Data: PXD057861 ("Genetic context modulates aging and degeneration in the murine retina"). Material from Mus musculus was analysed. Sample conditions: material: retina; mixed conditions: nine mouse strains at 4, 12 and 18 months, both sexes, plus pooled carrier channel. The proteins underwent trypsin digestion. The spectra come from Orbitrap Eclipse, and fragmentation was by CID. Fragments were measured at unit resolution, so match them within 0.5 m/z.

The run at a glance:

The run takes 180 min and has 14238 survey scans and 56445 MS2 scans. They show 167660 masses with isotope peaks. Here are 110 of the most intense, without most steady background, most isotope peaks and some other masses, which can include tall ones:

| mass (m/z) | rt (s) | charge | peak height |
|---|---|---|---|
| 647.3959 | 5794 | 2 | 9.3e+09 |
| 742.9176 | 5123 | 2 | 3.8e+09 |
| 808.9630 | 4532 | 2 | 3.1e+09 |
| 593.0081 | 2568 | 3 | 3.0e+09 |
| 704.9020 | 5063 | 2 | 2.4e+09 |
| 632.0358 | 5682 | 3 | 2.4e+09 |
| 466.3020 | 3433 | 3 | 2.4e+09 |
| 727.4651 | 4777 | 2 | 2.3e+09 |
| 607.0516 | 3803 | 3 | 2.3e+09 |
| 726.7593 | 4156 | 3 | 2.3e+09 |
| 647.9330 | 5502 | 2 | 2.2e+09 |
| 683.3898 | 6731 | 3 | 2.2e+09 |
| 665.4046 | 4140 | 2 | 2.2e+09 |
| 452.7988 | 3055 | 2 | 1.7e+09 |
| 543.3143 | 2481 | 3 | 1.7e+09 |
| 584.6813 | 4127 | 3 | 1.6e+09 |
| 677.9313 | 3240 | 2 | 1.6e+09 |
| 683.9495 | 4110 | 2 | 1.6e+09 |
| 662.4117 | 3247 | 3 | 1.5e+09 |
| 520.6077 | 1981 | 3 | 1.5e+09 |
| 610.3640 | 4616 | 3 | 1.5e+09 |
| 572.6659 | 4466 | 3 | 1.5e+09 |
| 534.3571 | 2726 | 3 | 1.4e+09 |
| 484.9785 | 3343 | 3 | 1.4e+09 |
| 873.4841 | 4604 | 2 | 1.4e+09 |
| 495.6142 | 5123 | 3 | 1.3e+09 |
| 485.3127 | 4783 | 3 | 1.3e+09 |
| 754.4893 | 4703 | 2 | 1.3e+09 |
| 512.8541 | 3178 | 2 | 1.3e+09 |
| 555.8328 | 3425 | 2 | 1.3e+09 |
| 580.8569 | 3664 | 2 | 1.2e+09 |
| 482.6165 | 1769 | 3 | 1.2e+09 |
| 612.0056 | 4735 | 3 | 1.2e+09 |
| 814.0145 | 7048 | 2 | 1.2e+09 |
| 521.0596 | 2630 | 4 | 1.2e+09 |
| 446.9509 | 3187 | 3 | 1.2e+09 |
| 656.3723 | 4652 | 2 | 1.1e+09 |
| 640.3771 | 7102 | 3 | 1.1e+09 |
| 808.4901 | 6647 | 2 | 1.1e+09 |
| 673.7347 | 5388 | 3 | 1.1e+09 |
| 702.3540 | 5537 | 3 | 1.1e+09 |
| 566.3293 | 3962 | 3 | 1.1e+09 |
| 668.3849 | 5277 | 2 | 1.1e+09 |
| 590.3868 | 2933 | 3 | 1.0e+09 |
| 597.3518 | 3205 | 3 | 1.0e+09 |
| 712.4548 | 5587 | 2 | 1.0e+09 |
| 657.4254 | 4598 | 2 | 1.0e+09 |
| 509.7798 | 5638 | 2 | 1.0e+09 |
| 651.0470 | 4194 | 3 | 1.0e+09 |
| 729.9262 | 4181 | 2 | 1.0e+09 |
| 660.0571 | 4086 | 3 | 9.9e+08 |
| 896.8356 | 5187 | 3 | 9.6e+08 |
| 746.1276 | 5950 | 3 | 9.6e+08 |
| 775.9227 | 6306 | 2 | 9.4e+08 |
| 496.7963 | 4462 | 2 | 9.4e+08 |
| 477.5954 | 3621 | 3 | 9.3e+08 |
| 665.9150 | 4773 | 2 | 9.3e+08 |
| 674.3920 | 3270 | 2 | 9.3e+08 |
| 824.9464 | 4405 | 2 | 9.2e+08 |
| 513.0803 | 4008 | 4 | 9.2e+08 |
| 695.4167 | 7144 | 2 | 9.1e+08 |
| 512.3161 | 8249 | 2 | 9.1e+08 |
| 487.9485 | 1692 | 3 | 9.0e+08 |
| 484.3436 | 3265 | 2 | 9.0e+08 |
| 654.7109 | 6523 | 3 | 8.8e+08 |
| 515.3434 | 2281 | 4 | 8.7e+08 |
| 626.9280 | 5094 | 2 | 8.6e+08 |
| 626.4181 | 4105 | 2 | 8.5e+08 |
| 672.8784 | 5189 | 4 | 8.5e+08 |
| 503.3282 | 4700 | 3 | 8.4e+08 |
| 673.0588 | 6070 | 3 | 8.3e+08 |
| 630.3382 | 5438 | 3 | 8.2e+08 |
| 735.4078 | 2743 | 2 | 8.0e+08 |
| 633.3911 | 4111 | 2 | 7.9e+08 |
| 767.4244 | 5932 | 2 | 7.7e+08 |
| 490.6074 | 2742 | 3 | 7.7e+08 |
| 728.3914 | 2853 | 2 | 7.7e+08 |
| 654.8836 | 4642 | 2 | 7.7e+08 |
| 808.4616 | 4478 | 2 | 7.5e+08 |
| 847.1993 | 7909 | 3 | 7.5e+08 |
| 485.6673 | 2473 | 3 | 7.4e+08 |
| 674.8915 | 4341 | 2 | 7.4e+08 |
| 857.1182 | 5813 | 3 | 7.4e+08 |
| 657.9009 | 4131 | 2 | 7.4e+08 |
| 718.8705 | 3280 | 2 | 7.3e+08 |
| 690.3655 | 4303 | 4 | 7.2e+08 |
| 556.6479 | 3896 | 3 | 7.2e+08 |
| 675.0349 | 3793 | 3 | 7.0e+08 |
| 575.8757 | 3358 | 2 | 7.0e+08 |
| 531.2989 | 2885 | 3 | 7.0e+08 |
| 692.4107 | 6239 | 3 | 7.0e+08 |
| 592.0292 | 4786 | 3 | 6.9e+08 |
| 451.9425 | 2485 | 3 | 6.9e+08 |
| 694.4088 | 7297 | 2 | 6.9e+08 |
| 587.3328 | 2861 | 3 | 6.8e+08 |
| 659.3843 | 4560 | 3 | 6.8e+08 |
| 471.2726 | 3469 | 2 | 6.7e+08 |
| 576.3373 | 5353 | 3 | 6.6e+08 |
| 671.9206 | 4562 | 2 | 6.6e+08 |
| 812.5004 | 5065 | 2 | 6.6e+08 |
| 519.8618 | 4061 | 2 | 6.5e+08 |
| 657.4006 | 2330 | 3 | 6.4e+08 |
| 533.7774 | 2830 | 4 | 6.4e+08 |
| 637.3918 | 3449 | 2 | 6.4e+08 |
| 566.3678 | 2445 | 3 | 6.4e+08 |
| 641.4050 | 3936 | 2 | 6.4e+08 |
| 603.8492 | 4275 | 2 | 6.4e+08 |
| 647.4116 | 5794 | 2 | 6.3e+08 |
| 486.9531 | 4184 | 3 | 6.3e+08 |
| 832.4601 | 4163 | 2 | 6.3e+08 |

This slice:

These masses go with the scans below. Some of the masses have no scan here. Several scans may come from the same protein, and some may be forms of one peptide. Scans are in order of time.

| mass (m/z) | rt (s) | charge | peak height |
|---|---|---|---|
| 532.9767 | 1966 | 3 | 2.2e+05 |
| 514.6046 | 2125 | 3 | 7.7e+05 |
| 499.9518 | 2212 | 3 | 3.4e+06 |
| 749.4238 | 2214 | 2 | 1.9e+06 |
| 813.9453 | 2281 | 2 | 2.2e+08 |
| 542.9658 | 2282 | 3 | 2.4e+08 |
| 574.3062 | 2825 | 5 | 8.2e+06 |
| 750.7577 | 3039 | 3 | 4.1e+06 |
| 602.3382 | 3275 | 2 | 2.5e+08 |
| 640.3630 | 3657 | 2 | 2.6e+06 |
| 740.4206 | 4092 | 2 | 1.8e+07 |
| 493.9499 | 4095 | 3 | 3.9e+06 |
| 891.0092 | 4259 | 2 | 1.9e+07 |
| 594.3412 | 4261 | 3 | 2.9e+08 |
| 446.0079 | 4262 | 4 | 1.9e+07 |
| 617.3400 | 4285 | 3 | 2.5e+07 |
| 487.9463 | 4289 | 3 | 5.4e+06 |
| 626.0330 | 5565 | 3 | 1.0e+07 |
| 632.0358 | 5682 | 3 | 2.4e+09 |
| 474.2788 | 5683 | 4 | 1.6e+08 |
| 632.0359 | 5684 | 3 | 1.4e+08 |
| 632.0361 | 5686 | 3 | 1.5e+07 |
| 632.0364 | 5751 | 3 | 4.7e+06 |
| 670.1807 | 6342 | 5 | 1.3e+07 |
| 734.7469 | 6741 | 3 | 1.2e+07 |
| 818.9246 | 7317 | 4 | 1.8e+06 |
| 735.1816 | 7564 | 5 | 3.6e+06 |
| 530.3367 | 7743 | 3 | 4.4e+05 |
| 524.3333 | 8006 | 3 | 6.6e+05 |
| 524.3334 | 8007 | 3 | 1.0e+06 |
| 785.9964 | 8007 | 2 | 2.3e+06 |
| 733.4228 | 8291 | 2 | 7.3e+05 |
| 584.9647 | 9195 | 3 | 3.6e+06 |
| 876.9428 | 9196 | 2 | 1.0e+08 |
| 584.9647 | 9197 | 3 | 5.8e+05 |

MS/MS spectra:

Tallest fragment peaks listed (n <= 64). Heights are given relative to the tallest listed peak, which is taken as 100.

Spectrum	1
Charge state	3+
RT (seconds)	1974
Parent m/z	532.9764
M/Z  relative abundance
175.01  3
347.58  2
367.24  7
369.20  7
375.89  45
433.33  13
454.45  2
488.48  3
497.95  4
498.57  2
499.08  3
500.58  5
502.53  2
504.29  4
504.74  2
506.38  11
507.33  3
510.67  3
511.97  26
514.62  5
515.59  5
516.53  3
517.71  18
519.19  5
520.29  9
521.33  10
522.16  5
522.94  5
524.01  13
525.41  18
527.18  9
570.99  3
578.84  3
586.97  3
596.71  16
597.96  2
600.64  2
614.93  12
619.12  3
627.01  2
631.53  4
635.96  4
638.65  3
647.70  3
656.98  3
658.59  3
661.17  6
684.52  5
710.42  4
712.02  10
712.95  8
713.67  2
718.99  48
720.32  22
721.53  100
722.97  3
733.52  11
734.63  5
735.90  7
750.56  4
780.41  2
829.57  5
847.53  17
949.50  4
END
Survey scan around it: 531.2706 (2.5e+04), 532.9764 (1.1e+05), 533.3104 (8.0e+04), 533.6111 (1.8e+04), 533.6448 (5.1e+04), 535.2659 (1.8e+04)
Peptide matches:
* [TMTpro]-QVVSEPQRPPR - confident, 98%
Labelled peaks:
175.01 → y1
369.20 → y3
525.41 → y4
750.56 → y6
375.89 → y6++
433.33 → b1
631.53 → b3
847.53 → b5
614.93 → b8++
712.02 → b10++
733.52 → y6-NH3
527.18 → precursor-H2O+++
734.63 → y6-NH3 iso1

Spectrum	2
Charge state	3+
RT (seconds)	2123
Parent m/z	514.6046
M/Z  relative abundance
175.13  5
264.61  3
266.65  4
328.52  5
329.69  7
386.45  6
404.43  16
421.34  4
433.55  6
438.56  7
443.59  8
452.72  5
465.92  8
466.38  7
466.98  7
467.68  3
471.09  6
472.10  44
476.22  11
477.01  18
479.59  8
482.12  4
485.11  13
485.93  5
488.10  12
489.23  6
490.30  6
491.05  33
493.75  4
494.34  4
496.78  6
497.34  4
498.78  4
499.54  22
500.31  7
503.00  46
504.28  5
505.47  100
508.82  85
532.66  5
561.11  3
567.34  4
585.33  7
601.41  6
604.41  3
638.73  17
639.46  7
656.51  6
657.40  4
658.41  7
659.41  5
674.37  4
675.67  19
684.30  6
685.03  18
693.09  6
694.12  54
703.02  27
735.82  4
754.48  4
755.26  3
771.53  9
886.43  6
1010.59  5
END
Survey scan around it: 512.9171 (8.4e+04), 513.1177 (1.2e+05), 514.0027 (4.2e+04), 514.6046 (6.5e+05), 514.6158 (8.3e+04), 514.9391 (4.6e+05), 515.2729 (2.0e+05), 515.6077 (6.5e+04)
Peptide matches:
* [TMTpro]-VQS[Dehydrated]GLDAGHSER - fairly confident, 90%
Labelled peaks:
175.13 → y1
585.33 → y5
1010.59 → y10
505.47 → y10++
404.43 → b1
601.41 → b3
658.41 → b4
771.53 → b5
443.59 → b6++
479.59 → b7++
675.67 → b11-H2O++
508.82 → precursor-H2O+++

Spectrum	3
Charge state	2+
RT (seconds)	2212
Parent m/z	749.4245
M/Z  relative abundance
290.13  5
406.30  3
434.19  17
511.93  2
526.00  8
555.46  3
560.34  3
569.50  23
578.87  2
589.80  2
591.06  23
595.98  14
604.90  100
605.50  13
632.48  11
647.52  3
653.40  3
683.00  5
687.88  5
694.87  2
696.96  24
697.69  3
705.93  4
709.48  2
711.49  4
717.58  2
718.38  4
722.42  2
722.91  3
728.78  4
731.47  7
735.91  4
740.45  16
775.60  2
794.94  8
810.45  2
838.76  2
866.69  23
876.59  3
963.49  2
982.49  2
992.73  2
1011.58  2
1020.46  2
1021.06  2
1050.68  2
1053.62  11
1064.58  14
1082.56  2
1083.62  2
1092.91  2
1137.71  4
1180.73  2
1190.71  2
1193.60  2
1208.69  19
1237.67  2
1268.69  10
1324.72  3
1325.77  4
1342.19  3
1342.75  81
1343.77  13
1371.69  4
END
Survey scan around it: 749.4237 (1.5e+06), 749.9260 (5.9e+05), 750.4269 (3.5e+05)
Peptide matches:
* [TMTpro]-EK[TMTpro]PSSAPSS - confident, 99%
Labelled peaks:
290.13 → y3
632.48 → y7
1064.58 → y8
434.19 → b1
866.69 → b2
1050.68 → b4
1137.71 → b5
569.50 → b5++
1208.69 → b6
604.90 → b6++
696.96 → b8++
1190.71 → b6-H2O
595.98 → b6-H2O++
406.30 → a1
1180.73 → a6
740.45 → precursor-H2O++

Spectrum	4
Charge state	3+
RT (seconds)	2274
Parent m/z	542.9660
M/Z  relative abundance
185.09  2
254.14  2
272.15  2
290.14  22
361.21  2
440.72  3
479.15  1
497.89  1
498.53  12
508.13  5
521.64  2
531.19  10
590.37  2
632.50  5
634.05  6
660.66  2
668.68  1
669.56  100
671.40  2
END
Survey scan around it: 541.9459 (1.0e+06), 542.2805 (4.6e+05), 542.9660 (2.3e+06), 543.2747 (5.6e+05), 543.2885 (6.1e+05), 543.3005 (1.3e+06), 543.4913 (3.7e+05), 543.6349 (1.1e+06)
Compared with scan 3, this peptide measures about 129.04 Da heavier. The peaks in common include scan 3's y3 and y7. Shifted by that mass, divided by the ion's charge: that scan's b5++ to 634.05 (b6++ here), b6++ to 669.56 (b7++ here).
Peptide matches:
* [TMTpro]-EEK[TMTpro]PSSAPSS - fairly confident, 90%
Labelled peaks:
290.14 → y3
632.50 → y7
498.53 → b3++
634.05 → b6++
669.56 → b7++
272.15 → y3-H2O

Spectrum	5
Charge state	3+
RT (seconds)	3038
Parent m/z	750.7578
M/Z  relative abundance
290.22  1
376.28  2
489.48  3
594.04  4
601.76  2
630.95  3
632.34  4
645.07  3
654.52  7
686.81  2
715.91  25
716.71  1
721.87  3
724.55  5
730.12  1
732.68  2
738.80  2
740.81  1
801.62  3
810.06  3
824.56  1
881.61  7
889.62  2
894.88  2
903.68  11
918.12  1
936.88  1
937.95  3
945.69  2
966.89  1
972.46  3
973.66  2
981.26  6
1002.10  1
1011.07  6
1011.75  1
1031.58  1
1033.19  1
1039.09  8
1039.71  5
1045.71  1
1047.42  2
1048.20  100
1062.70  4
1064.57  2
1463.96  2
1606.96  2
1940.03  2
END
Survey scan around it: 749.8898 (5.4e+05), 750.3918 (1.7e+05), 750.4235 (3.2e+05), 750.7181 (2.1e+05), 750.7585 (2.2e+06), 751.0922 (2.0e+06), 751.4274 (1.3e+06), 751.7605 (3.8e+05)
Relative to scan 4, this peptide measures about 623.38 Da heavier. Shared peaks include scan 4's y3 and y7. Shifted by that mass, divided by the ion's charge: scan 4's b3++ to 810.06 (b9++ here), b7++ to 981.26 (b13++ here).
Peptide matches:
* [TMTpro]-AIPVSREEK[TMTpro]PSSAPSS - fairly confident, 90%
Labelled peaks:
290.22 → y3
632.34 → y7
1064.57 → y8
881.61 → y14++
937.95 → y15++
376.28 → b1
489.48 → b2
594.04 → b8++
810.06 → b9++
630.95 → b12+++
981.26 → b13++
654.52 → b13+++
715.91 → b15+++
1039.71 → b7-H2O

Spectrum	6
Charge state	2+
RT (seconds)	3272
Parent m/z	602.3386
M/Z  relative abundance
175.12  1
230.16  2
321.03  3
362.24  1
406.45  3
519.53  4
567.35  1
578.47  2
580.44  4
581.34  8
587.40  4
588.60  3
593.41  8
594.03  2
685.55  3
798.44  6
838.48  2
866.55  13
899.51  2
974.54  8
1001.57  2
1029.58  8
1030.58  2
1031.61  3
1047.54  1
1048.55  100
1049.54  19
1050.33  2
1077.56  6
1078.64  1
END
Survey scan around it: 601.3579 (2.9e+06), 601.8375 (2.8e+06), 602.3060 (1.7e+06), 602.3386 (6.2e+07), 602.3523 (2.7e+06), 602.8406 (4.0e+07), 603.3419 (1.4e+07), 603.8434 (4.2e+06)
Peptide matches:
* [TMTpro]-TISPYYR - fairly confident, 95%
Labelled peaks:
175.12 → y1
798.44 → y6
406.45 → b1
519.53 → b2
866.55 → b5
1029.58 → b6
580.44 → y4-H2O
581.34 → y4-NH3
578.47 → a3
1001.57 → a6
593.41 → precursor-H2O++
1030.58 → b6 iso1

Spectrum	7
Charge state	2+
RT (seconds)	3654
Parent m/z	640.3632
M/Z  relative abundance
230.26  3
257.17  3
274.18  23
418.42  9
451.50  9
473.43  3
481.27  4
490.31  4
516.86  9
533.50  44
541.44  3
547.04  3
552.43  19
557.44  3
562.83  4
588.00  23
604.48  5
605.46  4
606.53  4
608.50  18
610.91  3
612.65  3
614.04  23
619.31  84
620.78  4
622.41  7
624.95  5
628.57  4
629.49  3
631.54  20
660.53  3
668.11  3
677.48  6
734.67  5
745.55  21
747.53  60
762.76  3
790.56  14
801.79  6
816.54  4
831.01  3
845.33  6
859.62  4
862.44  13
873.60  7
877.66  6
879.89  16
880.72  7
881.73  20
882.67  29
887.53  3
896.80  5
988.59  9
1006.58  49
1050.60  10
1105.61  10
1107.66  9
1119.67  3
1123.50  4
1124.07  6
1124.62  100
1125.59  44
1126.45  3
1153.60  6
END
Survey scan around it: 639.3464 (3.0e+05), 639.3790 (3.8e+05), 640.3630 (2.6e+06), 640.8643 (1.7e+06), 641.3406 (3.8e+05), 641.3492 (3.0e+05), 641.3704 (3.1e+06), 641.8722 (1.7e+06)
Peptide matches:
* [TMTpro]-LDSGISEVR - confident, 99%
Labelled peaks:
274.18 → y2
490.31 → y4
660.53 → y6
747.53 → y7
862.44 → y8
418.42 → b1
533.50 → b2
677.48 → b4
790.56 → b5
877.66 → b6
1006.58 → b7
1105.61 → b8
257.17 → y2-NH3
473.43 → y4-NH3
859.62 → b6-H2O
988.59 → b7-H2O
631.54 → precursor-H2O++

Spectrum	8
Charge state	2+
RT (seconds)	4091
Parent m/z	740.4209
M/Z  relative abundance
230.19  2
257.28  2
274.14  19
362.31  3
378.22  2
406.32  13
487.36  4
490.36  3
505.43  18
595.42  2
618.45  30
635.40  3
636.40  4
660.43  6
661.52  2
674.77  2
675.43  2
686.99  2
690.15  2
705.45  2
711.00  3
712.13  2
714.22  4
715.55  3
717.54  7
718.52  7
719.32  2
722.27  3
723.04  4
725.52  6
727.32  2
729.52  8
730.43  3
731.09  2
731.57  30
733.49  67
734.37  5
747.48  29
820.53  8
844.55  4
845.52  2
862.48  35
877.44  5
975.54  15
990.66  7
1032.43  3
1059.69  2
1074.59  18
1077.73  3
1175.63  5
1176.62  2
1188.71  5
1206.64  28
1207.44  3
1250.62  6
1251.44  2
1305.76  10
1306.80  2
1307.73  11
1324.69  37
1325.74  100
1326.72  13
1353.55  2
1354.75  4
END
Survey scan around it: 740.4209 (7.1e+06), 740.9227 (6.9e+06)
Relative to scan 7, the neutral mass is about 200.12 Da heavier. The peaks in common include scan 7's y2, y4, y6, y7 and y8. Shifted by that mass: that scan's b1 to 618.45 (b3 here), b2 to 733.49 (b4 here), b4 to 877.44 (b6 here), b5 to 990.66 (b7 here), b6 to 1077.73 (b8 here).
Peptide matches:
* [TMTpro]-TVLDSGISEVR - confident, 99%
Labelled peaks:
274.14 → y2
490.36 → y4
660.43 → y6
747.48 → y7
862.48 → y8
975.54 → y9
1074.59 → y10
406.32 → b1
505.43 → b2
618.45 → b3
733.49 → b4
820.53 → b5
877.44 → b6
990.66 → b7
1077.73 → b8
1206.64 → b9
1305.76 → b10
729.52 → y7-H2O
844.55 → y8-H2O
487.36 → b2-H2O
715.55 → b4-H2O
1059.69 → b8-H2O
1188.71 → b9-H2O
705.45 → a4
731.57 → precursor-H2O++
661.52 → y6 iso1
734.37 → b4 iso1
1306.80 → b10 iso1

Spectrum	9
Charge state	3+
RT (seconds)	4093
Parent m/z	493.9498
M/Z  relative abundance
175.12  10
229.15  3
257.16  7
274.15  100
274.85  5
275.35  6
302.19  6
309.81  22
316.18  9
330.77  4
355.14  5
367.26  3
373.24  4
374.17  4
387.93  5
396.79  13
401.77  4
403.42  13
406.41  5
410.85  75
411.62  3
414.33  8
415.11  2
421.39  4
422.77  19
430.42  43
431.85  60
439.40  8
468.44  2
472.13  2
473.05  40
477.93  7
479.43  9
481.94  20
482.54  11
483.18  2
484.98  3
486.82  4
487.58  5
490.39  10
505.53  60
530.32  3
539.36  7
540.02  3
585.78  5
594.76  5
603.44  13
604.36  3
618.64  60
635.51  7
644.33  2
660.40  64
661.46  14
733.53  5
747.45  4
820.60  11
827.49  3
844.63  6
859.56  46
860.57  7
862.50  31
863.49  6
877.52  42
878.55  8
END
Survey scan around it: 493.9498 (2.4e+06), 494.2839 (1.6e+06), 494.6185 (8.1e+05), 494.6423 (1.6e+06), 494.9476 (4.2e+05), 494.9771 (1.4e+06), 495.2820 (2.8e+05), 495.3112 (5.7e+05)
The same neutral mass as scan 8, at another charge and at about the same time. Recurring here: that scan's b4, b5, b6, y2, y4, y6, y7 and y8.
Peptide matches:
* [TMTpro]-TVLDSGISEVR - confident, 99%
Labelled peaks:
175.12 → y1
274.15 → y2
403.42 → y3
490.39 → y4
603.44 → y5
660.40 → y6
330.77 → y6++
747.45 → y7
862.50 → y8
431.85 → y8++
406.41 → b1
505.53 → b2
618.64 → b3
309.81 → b3++
733.53 → b4
820.60 → b5
410.85 → b5++
877.52 → b6
439.40 → b6++
422.77 → y8-H2O++
479.43 → y9-H2O++
430.42 → b6-H2O++
604.36 → y5 iso1
661.46 → y6 iso1
863.49 → y8 iso1
878.55 → b6 iso1

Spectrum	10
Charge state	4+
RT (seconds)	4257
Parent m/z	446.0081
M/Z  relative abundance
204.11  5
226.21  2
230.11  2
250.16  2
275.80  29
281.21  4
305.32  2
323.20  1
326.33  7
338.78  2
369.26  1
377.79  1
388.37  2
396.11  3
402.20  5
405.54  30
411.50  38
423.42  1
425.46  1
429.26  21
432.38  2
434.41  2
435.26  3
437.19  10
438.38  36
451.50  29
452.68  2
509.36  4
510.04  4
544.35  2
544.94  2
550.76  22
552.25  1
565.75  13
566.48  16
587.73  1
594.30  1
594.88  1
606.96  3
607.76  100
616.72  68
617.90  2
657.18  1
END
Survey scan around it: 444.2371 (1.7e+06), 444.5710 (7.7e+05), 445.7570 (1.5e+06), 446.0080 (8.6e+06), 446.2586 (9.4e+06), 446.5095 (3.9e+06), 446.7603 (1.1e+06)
Peptide matches:
* [TMTpro]-HFSPEDLTVK[TMTpro] - confident, 98%
Labelled peaks:
275.80 → y2++
326.33 → y3++
338.78 → b3++
509.36 → b6++
565.75 → b7++
616.72 → b8++
544.35 → y7-H2O++
451.50 → y1 or b5++

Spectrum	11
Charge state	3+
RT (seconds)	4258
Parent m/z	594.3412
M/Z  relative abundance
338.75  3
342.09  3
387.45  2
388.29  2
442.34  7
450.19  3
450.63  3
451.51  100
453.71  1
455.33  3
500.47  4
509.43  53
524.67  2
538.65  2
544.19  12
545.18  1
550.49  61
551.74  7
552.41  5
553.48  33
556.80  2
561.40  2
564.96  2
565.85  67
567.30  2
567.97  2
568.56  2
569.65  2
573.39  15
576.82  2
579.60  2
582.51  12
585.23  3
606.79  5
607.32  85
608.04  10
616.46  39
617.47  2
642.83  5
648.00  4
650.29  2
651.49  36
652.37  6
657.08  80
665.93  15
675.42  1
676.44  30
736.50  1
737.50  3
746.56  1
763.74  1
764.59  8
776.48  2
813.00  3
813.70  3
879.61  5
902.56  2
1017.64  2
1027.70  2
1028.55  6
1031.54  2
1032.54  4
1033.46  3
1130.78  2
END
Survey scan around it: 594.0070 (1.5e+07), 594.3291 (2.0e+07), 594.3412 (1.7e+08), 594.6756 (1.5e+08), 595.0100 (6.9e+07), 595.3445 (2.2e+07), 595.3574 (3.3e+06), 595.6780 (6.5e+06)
The same neutral mass as scan 10, in a different charge state and at about the same time. Recurring here: that scan's b3++, b6++, b7++ and b8++.
Peptide matches:
* [TMTpro]-HFSPEDLTVK[TMTpro] - confident, 99%
Labelled peaks:
451.51 → y1
550.49 → y2
651.49 → y3
764.59 → y4
879.61 → y5
553.48 → y7++
442.34 → b1
676.44 → b3
338.75 → b3++
387.45 → b4++
902.56 → b5
509.43 → b6++
1130.78 → b7
565.85 → b7++
616.46 → b8++
665.93 → b9++
607.32 → b8-H2O++
657.08 → b9-H2O++
652.37 → y3 iso1

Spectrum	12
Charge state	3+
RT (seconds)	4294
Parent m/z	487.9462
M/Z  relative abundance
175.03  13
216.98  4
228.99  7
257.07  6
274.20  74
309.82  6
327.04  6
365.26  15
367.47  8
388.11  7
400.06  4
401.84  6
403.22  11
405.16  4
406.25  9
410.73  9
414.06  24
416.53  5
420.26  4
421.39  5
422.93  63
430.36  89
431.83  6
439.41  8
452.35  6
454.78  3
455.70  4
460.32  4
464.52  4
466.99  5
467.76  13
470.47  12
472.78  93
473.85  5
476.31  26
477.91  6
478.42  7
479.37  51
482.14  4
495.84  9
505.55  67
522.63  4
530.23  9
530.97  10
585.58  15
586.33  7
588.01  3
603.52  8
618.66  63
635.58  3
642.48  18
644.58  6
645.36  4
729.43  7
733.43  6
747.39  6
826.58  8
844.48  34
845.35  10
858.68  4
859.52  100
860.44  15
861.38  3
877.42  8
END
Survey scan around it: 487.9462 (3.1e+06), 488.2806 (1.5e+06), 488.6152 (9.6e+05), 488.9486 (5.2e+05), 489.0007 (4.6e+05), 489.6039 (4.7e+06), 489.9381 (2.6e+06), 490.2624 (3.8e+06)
Against scan 8, this peptide measures about 18.01 Da lighter. The peaks in common include scan 8's b1, b2, b3, b4, b6 and y2. Shifted by that mass: that scan's y6 to 642.48, y7 to 729.43, y8 to 844.48.
Peptide matches:
* [TMTpro]-TVLDSGIS[Dehydrated]EVR - fairly confident, 85%
Labelled peaks:
175.03 → y1
274.20 → y2
403.22 → y3
585.58 → y5
642.48 → y6
729.43 → y7
365.26 → y7++
844.48 → y8
422.93 → y8++
479.37 → y9++
406.25 → b1
505.55 → b2
618.66 → b3
733.43 → b4
367.47 → b4++
410.73 → b5++
877.42 → b6
439.41 → b6++
495.84 → b7++
530.23 → b8++
644.58 → b10++
470.47 → y9-H2O++
430.36 → b6-H2O++
845.35 → y8 iso1

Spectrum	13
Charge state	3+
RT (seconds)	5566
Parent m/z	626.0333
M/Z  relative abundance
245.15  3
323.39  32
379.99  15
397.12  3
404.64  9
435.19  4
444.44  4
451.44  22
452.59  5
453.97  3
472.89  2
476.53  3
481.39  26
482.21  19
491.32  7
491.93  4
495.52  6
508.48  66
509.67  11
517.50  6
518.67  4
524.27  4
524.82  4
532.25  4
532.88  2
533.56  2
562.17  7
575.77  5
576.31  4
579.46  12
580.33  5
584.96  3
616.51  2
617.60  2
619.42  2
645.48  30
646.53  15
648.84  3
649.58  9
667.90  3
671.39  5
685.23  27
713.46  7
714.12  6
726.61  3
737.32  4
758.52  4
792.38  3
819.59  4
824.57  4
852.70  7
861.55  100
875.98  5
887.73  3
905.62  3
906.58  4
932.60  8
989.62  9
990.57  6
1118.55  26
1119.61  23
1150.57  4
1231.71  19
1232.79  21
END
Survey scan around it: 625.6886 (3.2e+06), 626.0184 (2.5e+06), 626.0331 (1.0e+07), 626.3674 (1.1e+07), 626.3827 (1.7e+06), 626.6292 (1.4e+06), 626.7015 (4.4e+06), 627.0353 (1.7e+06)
Peptide matches:
* [TMTpro]-VLED[Dehydrated]FVEIHGK[TMTpro] - leaning, 80%
Labelled peaks:
451.44 → y1
508.48 → y2
645.48 → y3
323.39 → y3++
758.52 → y4
379.99 → y4++
887.73 → y5
444.44 → y5++
517.50 → b2
989.62 → b6
495.52 → b6++
1118.55 → b7
1231.71 → b8
685.23 → b9++
713.46 → b10++
452.59 → y1 iso1
509.67 → y2 iso1
990.57 → b6 iso1
1119.61 → b7 iso1

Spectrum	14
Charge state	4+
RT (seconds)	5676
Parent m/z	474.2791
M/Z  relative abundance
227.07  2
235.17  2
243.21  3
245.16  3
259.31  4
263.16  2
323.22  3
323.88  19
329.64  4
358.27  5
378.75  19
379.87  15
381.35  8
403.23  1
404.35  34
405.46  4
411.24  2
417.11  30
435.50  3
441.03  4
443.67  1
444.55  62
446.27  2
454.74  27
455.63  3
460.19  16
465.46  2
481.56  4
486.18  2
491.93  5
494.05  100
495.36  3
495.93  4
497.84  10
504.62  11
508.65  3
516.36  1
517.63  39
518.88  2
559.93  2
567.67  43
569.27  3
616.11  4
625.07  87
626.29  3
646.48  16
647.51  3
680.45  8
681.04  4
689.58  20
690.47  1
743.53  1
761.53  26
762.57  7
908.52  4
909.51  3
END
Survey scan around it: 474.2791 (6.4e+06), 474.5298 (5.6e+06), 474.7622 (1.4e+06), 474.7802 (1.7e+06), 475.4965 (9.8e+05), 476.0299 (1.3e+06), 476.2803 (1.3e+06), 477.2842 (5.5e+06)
Peptide matches:
* [TMTpro]-VLEDFVEIHGK[TMTpro] - confident, 99%
Labelled peaks:
444.55 → y5++
494.05 → y6++
567.67 → y7++
378.75 → y7+++
625.07 → y8++
417.11 → y8+++
689.58 → y9++
460.19 → y9+++
497.84 → y10+++
404.35 → b1
517.63 → b2
646.48 → b3
761.53 → b4
381.35 → b4++
908.52 → b5
454.74 → b5++
504.62 → b6++
495.36 → b6-H2O++
405.46 → b1 iso1
647.51 → b3 iso1
762.57 → b4 iso1
909.51 → b5 iso1

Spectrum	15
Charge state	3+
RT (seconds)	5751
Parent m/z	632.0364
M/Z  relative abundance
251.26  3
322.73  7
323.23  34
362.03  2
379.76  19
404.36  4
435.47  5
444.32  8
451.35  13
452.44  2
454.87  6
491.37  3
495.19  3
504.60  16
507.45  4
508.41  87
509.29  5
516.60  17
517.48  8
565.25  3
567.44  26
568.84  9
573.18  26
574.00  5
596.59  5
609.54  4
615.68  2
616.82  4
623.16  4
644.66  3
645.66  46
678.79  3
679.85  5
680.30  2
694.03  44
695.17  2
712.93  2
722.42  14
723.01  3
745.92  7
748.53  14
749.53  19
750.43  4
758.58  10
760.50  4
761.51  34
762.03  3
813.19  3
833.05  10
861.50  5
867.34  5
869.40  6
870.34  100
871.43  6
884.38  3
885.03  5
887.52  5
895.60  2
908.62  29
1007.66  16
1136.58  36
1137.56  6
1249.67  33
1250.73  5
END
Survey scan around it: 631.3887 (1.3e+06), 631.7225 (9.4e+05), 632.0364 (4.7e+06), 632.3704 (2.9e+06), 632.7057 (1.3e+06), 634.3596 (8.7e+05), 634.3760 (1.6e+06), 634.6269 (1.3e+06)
Same neutral mass as scan 14, in a different charge state. The peaks in common include scan 14's b1, b4, b5, b5++, b6++, y5++ and y7++.
Peptide matches:
* [TMTpro]-VLEDFVEIHGK[TMTpro] - confident, 99%
Labelled peaks:
451.35 → y1
508.41 → y2
645.66 → y3
323.23 → y3++
758.58 → y4
379.76 → y4++
887.52 → y5
444.32 → y5++
567.44 → y7++
745.92 → y10++
404.36 → b1
761.51 → b4
908.62 → b5
454.87 → b5++
1007.66 → b6
504.60 → b6++
1136.58 → b7
568.84 → b7++
1249.67 → b8
694.03 → b9++
722.42 → b10++
491.37 → y2-NH3
452.44 → y1 iso1
509.29 → y2 iso1
1137.56 → b7 iso1
1250.73 → b8 iso1

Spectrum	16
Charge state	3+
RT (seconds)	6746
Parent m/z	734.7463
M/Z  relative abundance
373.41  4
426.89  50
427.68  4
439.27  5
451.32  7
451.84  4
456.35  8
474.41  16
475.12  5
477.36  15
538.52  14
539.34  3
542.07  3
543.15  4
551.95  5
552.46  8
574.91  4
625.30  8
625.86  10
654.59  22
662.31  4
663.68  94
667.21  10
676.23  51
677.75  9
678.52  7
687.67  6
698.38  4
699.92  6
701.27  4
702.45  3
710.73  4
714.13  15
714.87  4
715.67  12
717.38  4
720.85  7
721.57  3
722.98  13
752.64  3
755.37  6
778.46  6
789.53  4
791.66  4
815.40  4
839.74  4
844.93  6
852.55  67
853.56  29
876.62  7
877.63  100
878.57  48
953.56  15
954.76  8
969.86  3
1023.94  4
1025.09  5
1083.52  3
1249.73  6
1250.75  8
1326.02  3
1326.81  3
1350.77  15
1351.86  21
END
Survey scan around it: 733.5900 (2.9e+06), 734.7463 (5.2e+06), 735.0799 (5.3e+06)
Peptide matches:
* [TMTpro]-GVLFGVPGAFTPGC[Carbamidomethyl]SK[TMTpro] - confident, 99%
Labelled peaks:
451.32 → y1
538.52 → y2
698.38 → y3
852.55 → y5
426.89 → y5++
953.56 → y6
477.36 → y6++
663.68 → y10++
721.57 → b4
778.46 → b5
877.63 → b6
551.95 → b9++
1249.73 → b10
625.86 → b10++
1350.77 → b11
676.23 → b11++
876.62 → b15++
654.59 → y10-H2O++
667.21 → b11-H2O++
715.67 → b12-H2O++
539.34 → y2 iso1
853.56 → y5 iso1
878.57 → b6 iso1

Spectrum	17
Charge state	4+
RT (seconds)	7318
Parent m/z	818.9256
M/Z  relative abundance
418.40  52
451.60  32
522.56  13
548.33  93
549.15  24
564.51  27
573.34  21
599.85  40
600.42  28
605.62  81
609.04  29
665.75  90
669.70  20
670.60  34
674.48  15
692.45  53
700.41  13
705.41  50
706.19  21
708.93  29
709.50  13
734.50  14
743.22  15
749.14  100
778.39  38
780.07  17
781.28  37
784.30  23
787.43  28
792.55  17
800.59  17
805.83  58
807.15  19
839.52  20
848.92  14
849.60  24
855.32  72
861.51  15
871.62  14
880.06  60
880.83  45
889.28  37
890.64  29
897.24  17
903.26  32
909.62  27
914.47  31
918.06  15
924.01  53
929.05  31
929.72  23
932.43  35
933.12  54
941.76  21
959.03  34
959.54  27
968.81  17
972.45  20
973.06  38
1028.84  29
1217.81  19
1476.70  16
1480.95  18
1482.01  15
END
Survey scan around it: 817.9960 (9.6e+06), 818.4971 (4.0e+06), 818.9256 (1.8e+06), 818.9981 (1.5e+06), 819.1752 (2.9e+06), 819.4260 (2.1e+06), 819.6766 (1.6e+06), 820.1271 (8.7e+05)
Peptide matches:
* [TMTpro]-LPSNVDQSALSC[Carbamidomethyl]SLSAD[Dehydrated]GMLTFSGPK[TMTpro] - tentative, 50%
* [TMTpro]-LPSNVDQSALSC[Carbamidomethyl]SLSADGMLT[Dehydrated]FSGPK[TMTpro] - doubtful, 25%
Labelled peaks (top candidate):
451.60 → y1
548.33 → y2
605.62 → y3
692.45 → y4
839.52 → y5
705.41 → y11++
749.14 → y12++
805.83 → y13++
848.92 → y14++
929.05 → y15++
972.45 → y16++
418.40 → b1
889.28 → b14++
932.43 → b15++
1217.81 → b21++
674.48 → y4-H2O
880.06 → b14-H2O++
959.03 → b16-H2O++
549.15 → y2 iso1

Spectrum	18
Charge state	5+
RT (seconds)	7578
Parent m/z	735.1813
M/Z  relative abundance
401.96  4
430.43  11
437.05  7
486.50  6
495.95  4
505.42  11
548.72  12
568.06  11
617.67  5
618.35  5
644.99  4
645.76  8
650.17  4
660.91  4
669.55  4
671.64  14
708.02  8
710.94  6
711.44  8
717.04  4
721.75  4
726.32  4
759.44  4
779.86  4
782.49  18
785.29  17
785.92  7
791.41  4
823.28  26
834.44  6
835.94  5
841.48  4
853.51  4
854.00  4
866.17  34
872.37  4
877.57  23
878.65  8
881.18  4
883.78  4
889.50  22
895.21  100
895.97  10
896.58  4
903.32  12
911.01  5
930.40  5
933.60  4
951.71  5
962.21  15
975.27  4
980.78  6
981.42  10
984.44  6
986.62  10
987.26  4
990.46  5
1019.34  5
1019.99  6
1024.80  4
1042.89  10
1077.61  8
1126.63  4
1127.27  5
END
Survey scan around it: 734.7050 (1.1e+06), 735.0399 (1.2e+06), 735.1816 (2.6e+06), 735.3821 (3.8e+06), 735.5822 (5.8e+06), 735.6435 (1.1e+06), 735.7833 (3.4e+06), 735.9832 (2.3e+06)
Peptide matches:
* [TMTpro]-TVLDSGISELMTHMWFVMHQPHAGNPK[TMTpro] - fairly confident, 95%
Labelled peaks:
1024.80 → y7
645.76 → y9++
708.02 → y15+++
785.29 → y17+++
866.17 → y19+++
895.21 → y20+++
505.42 → b2
877.57 → b6
1077.61 → b8
1126.63 → b17++
878.65 → b6 iso1

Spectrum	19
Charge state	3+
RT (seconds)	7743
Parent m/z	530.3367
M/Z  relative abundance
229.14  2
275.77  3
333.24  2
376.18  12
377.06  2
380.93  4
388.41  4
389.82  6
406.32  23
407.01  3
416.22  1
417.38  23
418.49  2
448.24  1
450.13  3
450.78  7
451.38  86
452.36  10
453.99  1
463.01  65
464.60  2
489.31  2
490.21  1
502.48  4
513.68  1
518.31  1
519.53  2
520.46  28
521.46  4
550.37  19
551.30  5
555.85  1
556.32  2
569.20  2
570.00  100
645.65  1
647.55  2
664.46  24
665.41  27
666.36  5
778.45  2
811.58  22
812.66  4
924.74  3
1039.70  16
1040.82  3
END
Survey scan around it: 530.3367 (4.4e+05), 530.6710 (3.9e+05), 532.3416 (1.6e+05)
Peptide matches:
* [TMTpro]-FVIFLDVK[TMTpro] - confident, 99%
Labelled peaks:
451.38 → y1
550.37 → y2
275.77 → y2++
665.41 → y3
389.82 → y4++
664.46 → b3
811.58 → b4
406.32 → b4++
924.74 → b5
463.01 → b5++
1039.70 → b6
380.93 → y4-H2O++
666.36 → y3 iso1
812.66 → b4 iso1
1040.82 → b6 iso1

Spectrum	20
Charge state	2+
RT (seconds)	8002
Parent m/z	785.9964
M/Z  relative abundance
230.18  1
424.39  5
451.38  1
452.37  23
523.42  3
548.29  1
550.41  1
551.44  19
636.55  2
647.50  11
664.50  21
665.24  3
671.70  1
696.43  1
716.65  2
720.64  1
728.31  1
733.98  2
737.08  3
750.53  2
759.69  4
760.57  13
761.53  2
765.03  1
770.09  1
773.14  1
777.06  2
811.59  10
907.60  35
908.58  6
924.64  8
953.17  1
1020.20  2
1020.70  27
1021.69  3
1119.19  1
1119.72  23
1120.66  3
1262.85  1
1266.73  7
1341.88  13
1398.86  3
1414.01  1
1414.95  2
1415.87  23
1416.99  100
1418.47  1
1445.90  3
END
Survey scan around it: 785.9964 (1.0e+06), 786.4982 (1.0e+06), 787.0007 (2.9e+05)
Compared with scan 19, the neutral mass is about 18.01 Da lighter. The peaks in common include that scan's b3, b4, b5, y1 and y2. Moved by the same mass: scan 19's b6 to 1021.69, y3 to 647.50.
Peptide matches:
* [TMTpro]-FVIFLD[Dehydrated]VK[TMTpro] - fairly confident, 90%
Labelled peaks:
451.38 → y1
550.41 → y2
647.50 → y3
760.57 → y4
907.60 → y5
1020.70 → y6
1119.72 → y7
452.37 → b1
551.44 → b2
664.50 → b3
811.59 → b4
924.64 → b5
1021.69 → b6
424.39 → a1
523.42 → a2
636.55 → a3
777.06 → precursor-H2O++
761.53 → y4 iso1
908.58 → y5 iso1

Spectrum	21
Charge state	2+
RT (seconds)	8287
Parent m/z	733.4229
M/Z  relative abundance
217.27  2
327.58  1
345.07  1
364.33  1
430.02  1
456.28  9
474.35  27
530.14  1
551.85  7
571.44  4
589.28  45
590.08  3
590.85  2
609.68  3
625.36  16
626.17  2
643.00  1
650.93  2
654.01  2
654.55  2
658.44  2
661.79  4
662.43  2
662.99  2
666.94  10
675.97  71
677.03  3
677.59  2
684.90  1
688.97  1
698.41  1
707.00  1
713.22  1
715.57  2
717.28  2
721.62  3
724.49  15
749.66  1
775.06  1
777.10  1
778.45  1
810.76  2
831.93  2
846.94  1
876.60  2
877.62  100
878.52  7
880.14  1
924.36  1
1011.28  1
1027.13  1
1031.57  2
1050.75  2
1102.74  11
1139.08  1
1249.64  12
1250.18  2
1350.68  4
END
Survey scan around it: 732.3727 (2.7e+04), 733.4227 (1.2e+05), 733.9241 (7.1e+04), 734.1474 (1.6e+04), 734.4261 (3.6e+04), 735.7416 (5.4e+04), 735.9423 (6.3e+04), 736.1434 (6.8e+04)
Compared with scan 16, this peptide measures about 736.39 Da lighter. Recurring here: scan 16's b4, b6, b10 and b11.
Peptide matches:
* [TMTpro]-GVLFGVPGAFTP - confident, 99%
Labelled peaks:
589.28 → y6
721.62 → b4
877.62 → b6
1102.74 → b9
1249.64 → b10
1350.68 → b11
474.35 → y5-H2O
571.44 → y6-H2O
724.49 → precursor-H2O++
878.52 → b6 iso1

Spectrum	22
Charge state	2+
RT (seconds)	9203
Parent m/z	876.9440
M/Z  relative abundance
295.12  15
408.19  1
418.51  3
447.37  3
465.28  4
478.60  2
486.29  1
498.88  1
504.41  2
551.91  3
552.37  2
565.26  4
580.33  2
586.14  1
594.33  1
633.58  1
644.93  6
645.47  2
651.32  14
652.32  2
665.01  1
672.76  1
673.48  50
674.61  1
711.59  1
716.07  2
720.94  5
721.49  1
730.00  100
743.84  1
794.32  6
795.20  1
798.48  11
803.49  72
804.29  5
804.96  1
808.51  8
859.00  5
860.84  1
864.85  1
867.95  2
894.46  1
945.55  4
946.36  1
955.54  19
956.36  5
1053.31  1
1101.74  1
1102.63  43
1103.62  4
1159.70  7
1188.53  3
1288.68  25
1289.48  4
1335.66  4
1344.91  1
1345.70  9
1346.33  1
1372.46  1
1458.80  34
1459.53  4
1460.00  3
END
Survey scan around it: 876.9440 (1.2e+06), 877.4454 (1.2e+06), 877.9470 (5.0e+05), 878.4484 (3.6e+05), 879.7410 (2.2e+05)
Peptide matches:
* [TMTpro]-LFDQFFGEGLFE - confident, 99%
Labelled peaks:
295.12 → y2
465.28 → y4
594.33 → y5
651.32 → y6
798.48 → y7
945.55 → y8
1188.53 → y10
1335.66 → y11
418.51 → b1
565.26 → b2
808.51 → b4
955.54 → b5
1102.63 → b6
1159.70 → b7
1288.68 → b8
1345.70 → b9
1458.80 → b10
447.37 → y4-H2O
867.95 → precursor-H2O++
652.32 → y6 iso1
946.36 → y8 iso1
956.36 → b5 iso1
1103.62 → b6 iso1
1289.48 → b8 iso1

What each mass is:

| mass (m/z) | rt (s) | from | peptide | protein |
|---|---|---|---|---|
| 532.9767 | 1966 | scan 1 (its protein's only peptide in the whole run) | [TMTpro]-QVVSEPQRPPR | Tmem237 (rests on one peptide) |
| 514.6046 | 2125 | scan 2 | [TMTpro]-VQS[Dehydrated]GLDAGHSER | Cryaa |
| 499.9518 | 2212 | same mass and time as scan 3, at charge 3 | [TMTpro]-EK[TMTpro]PSSAPSS | Cryaa |
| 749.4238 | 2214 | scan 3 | [TMTpro]-EK[TMTpro]PSSAPSS | Cryaa |
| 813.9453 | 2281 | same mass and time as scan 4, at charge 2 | [TMTpro]-EEK[TMTpro]PSSAPSS | Cryaa |
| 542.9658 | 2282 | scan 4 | [TMTpro]-EEK[TMTpro]PSSAPSS | Cryaa |
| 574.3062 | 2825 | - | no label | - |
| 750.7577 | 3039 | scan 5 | [TMTpro]-AIPVSREEK[TMTpro]PSSAPSS | Cryaa |
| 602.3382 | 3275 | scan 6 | [TMTpro]-TISPYYR | Cryaa |
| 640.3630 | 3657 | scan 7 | [TMTpro]-LDSGISEVR | a variant or close relative of Cryaa |
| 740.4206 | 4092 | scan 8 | [TMTpro]-TVLDSGISEVR | a variant or close relative of Cryaa |
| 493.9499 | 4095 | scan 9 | [TMTpro]-TVLDSGISEVR | a variant or close relative of Cryaa |
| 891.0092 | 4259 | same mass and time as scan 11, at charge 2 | [TMTpro]-HFSPEDLTVK[TMTpro] | Cryaa |
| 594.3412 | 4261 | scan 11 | [TMTpro]-HFSPEDLTVK[TMTpro] | Cryaa |
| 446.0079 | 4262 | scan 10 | [TMTpro]-HFSPEDLTVK[TMTpro] | Cryaa |
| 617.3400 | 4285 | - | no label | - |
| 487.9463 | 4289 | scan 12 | [TMTpro]-TVLDSGIS[Dehydrated]EVR | a variant or close relative of Cryaa |
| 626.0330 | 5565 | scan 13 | [TMTpro]-VLED[Dehydrated]FVEIHGK[TMTpro] (uncertain) | Cryaa, if the peptide is right |
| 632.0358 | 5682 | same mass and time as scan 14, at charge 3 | [TMTpro]-VLEDFVEIHGK[TMTpro] | Cryaa |
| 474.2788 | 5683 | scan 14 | [TMTpro]-VLEDFVEIHGK[TMTpro] | Cryaa |
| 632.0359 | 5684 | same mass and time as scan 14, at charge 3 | [TMTpro]-VLEDFVEIHGK[TMTpro] | Cryaa |
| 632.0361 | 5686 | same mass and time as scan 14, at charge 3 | [TMTpro]-VLEDFVEIHGK[TMTpro] | Cryaa |
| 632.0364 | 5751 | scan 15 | [TMTpro]-VLEDFVEIHGK[TMTpro] | Cryaa |
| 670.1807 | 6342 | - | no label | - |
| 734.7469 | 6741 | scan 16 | [TMTpro]-GVLFGVPGAFTPGC[Carbamidomethyl]SK[TMTpro] | Prdx5 |
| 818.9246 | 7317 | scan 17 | [TMTpro]-LPSNVDQSALSC[Carbamidomethyl]SLSAD[Dehydrated]GMLTFSGPK[TMTpro] (uncertain) | Cryaa, if the peptide is right |
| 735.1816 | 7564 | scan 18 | [TMTpro]-TVLDSGISELMTHMWFVMHQPHAGNPK[TMTpro] | Cryaa |
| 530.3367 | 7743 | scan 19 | [TMTpro]-FVIFLDVK[TMTpro] | Cryaa |
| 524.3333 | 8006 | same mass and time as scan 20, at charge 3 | [TMTpro]-FVIFLD[Dehydrated]VK[TMTpro] | Cryaa |
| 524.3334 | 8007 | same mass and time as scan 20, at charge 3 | [TMTpro]-FVIFLD[Dehydrated]VK[TMTpro] | Cryaa |
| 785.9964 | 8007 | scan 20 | [TMTpro]-FVIFLD[Dehydrated]VK[TMTpro] | Cryaa |
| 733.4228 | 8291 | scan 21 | [TMTpro]-GVLFGVPGAFTP | Prdx5 |
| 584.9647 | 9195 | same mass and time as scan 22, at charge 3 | [TMTpro]-LFDQFFGEGLFE | Cryaa |
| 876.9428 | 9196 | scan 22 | [TMTpro]-LFDQFFGEGLFE | Cryaa |
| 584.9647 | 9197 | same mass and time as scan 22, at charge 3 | [TMTpro]-LFDQFFGEGLFE | Cryaa |

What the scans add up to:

- Scans 2, 3, 4, 5, 6, 7, 8, 9, 10, 11, 12, 14, 15, 18, 19, 20 and 22: 12 peptides of Alpha-crystallin A chain (Cryaa, P24622) or of its close relatives. Scans 13 and 17 may belong here too.
- Scans 16 and 21: 2 peptides of Peroxiredoxin-5, mitochondrial (Prdx5, P99029). These scans cover residues 83-98 of its 210 residues.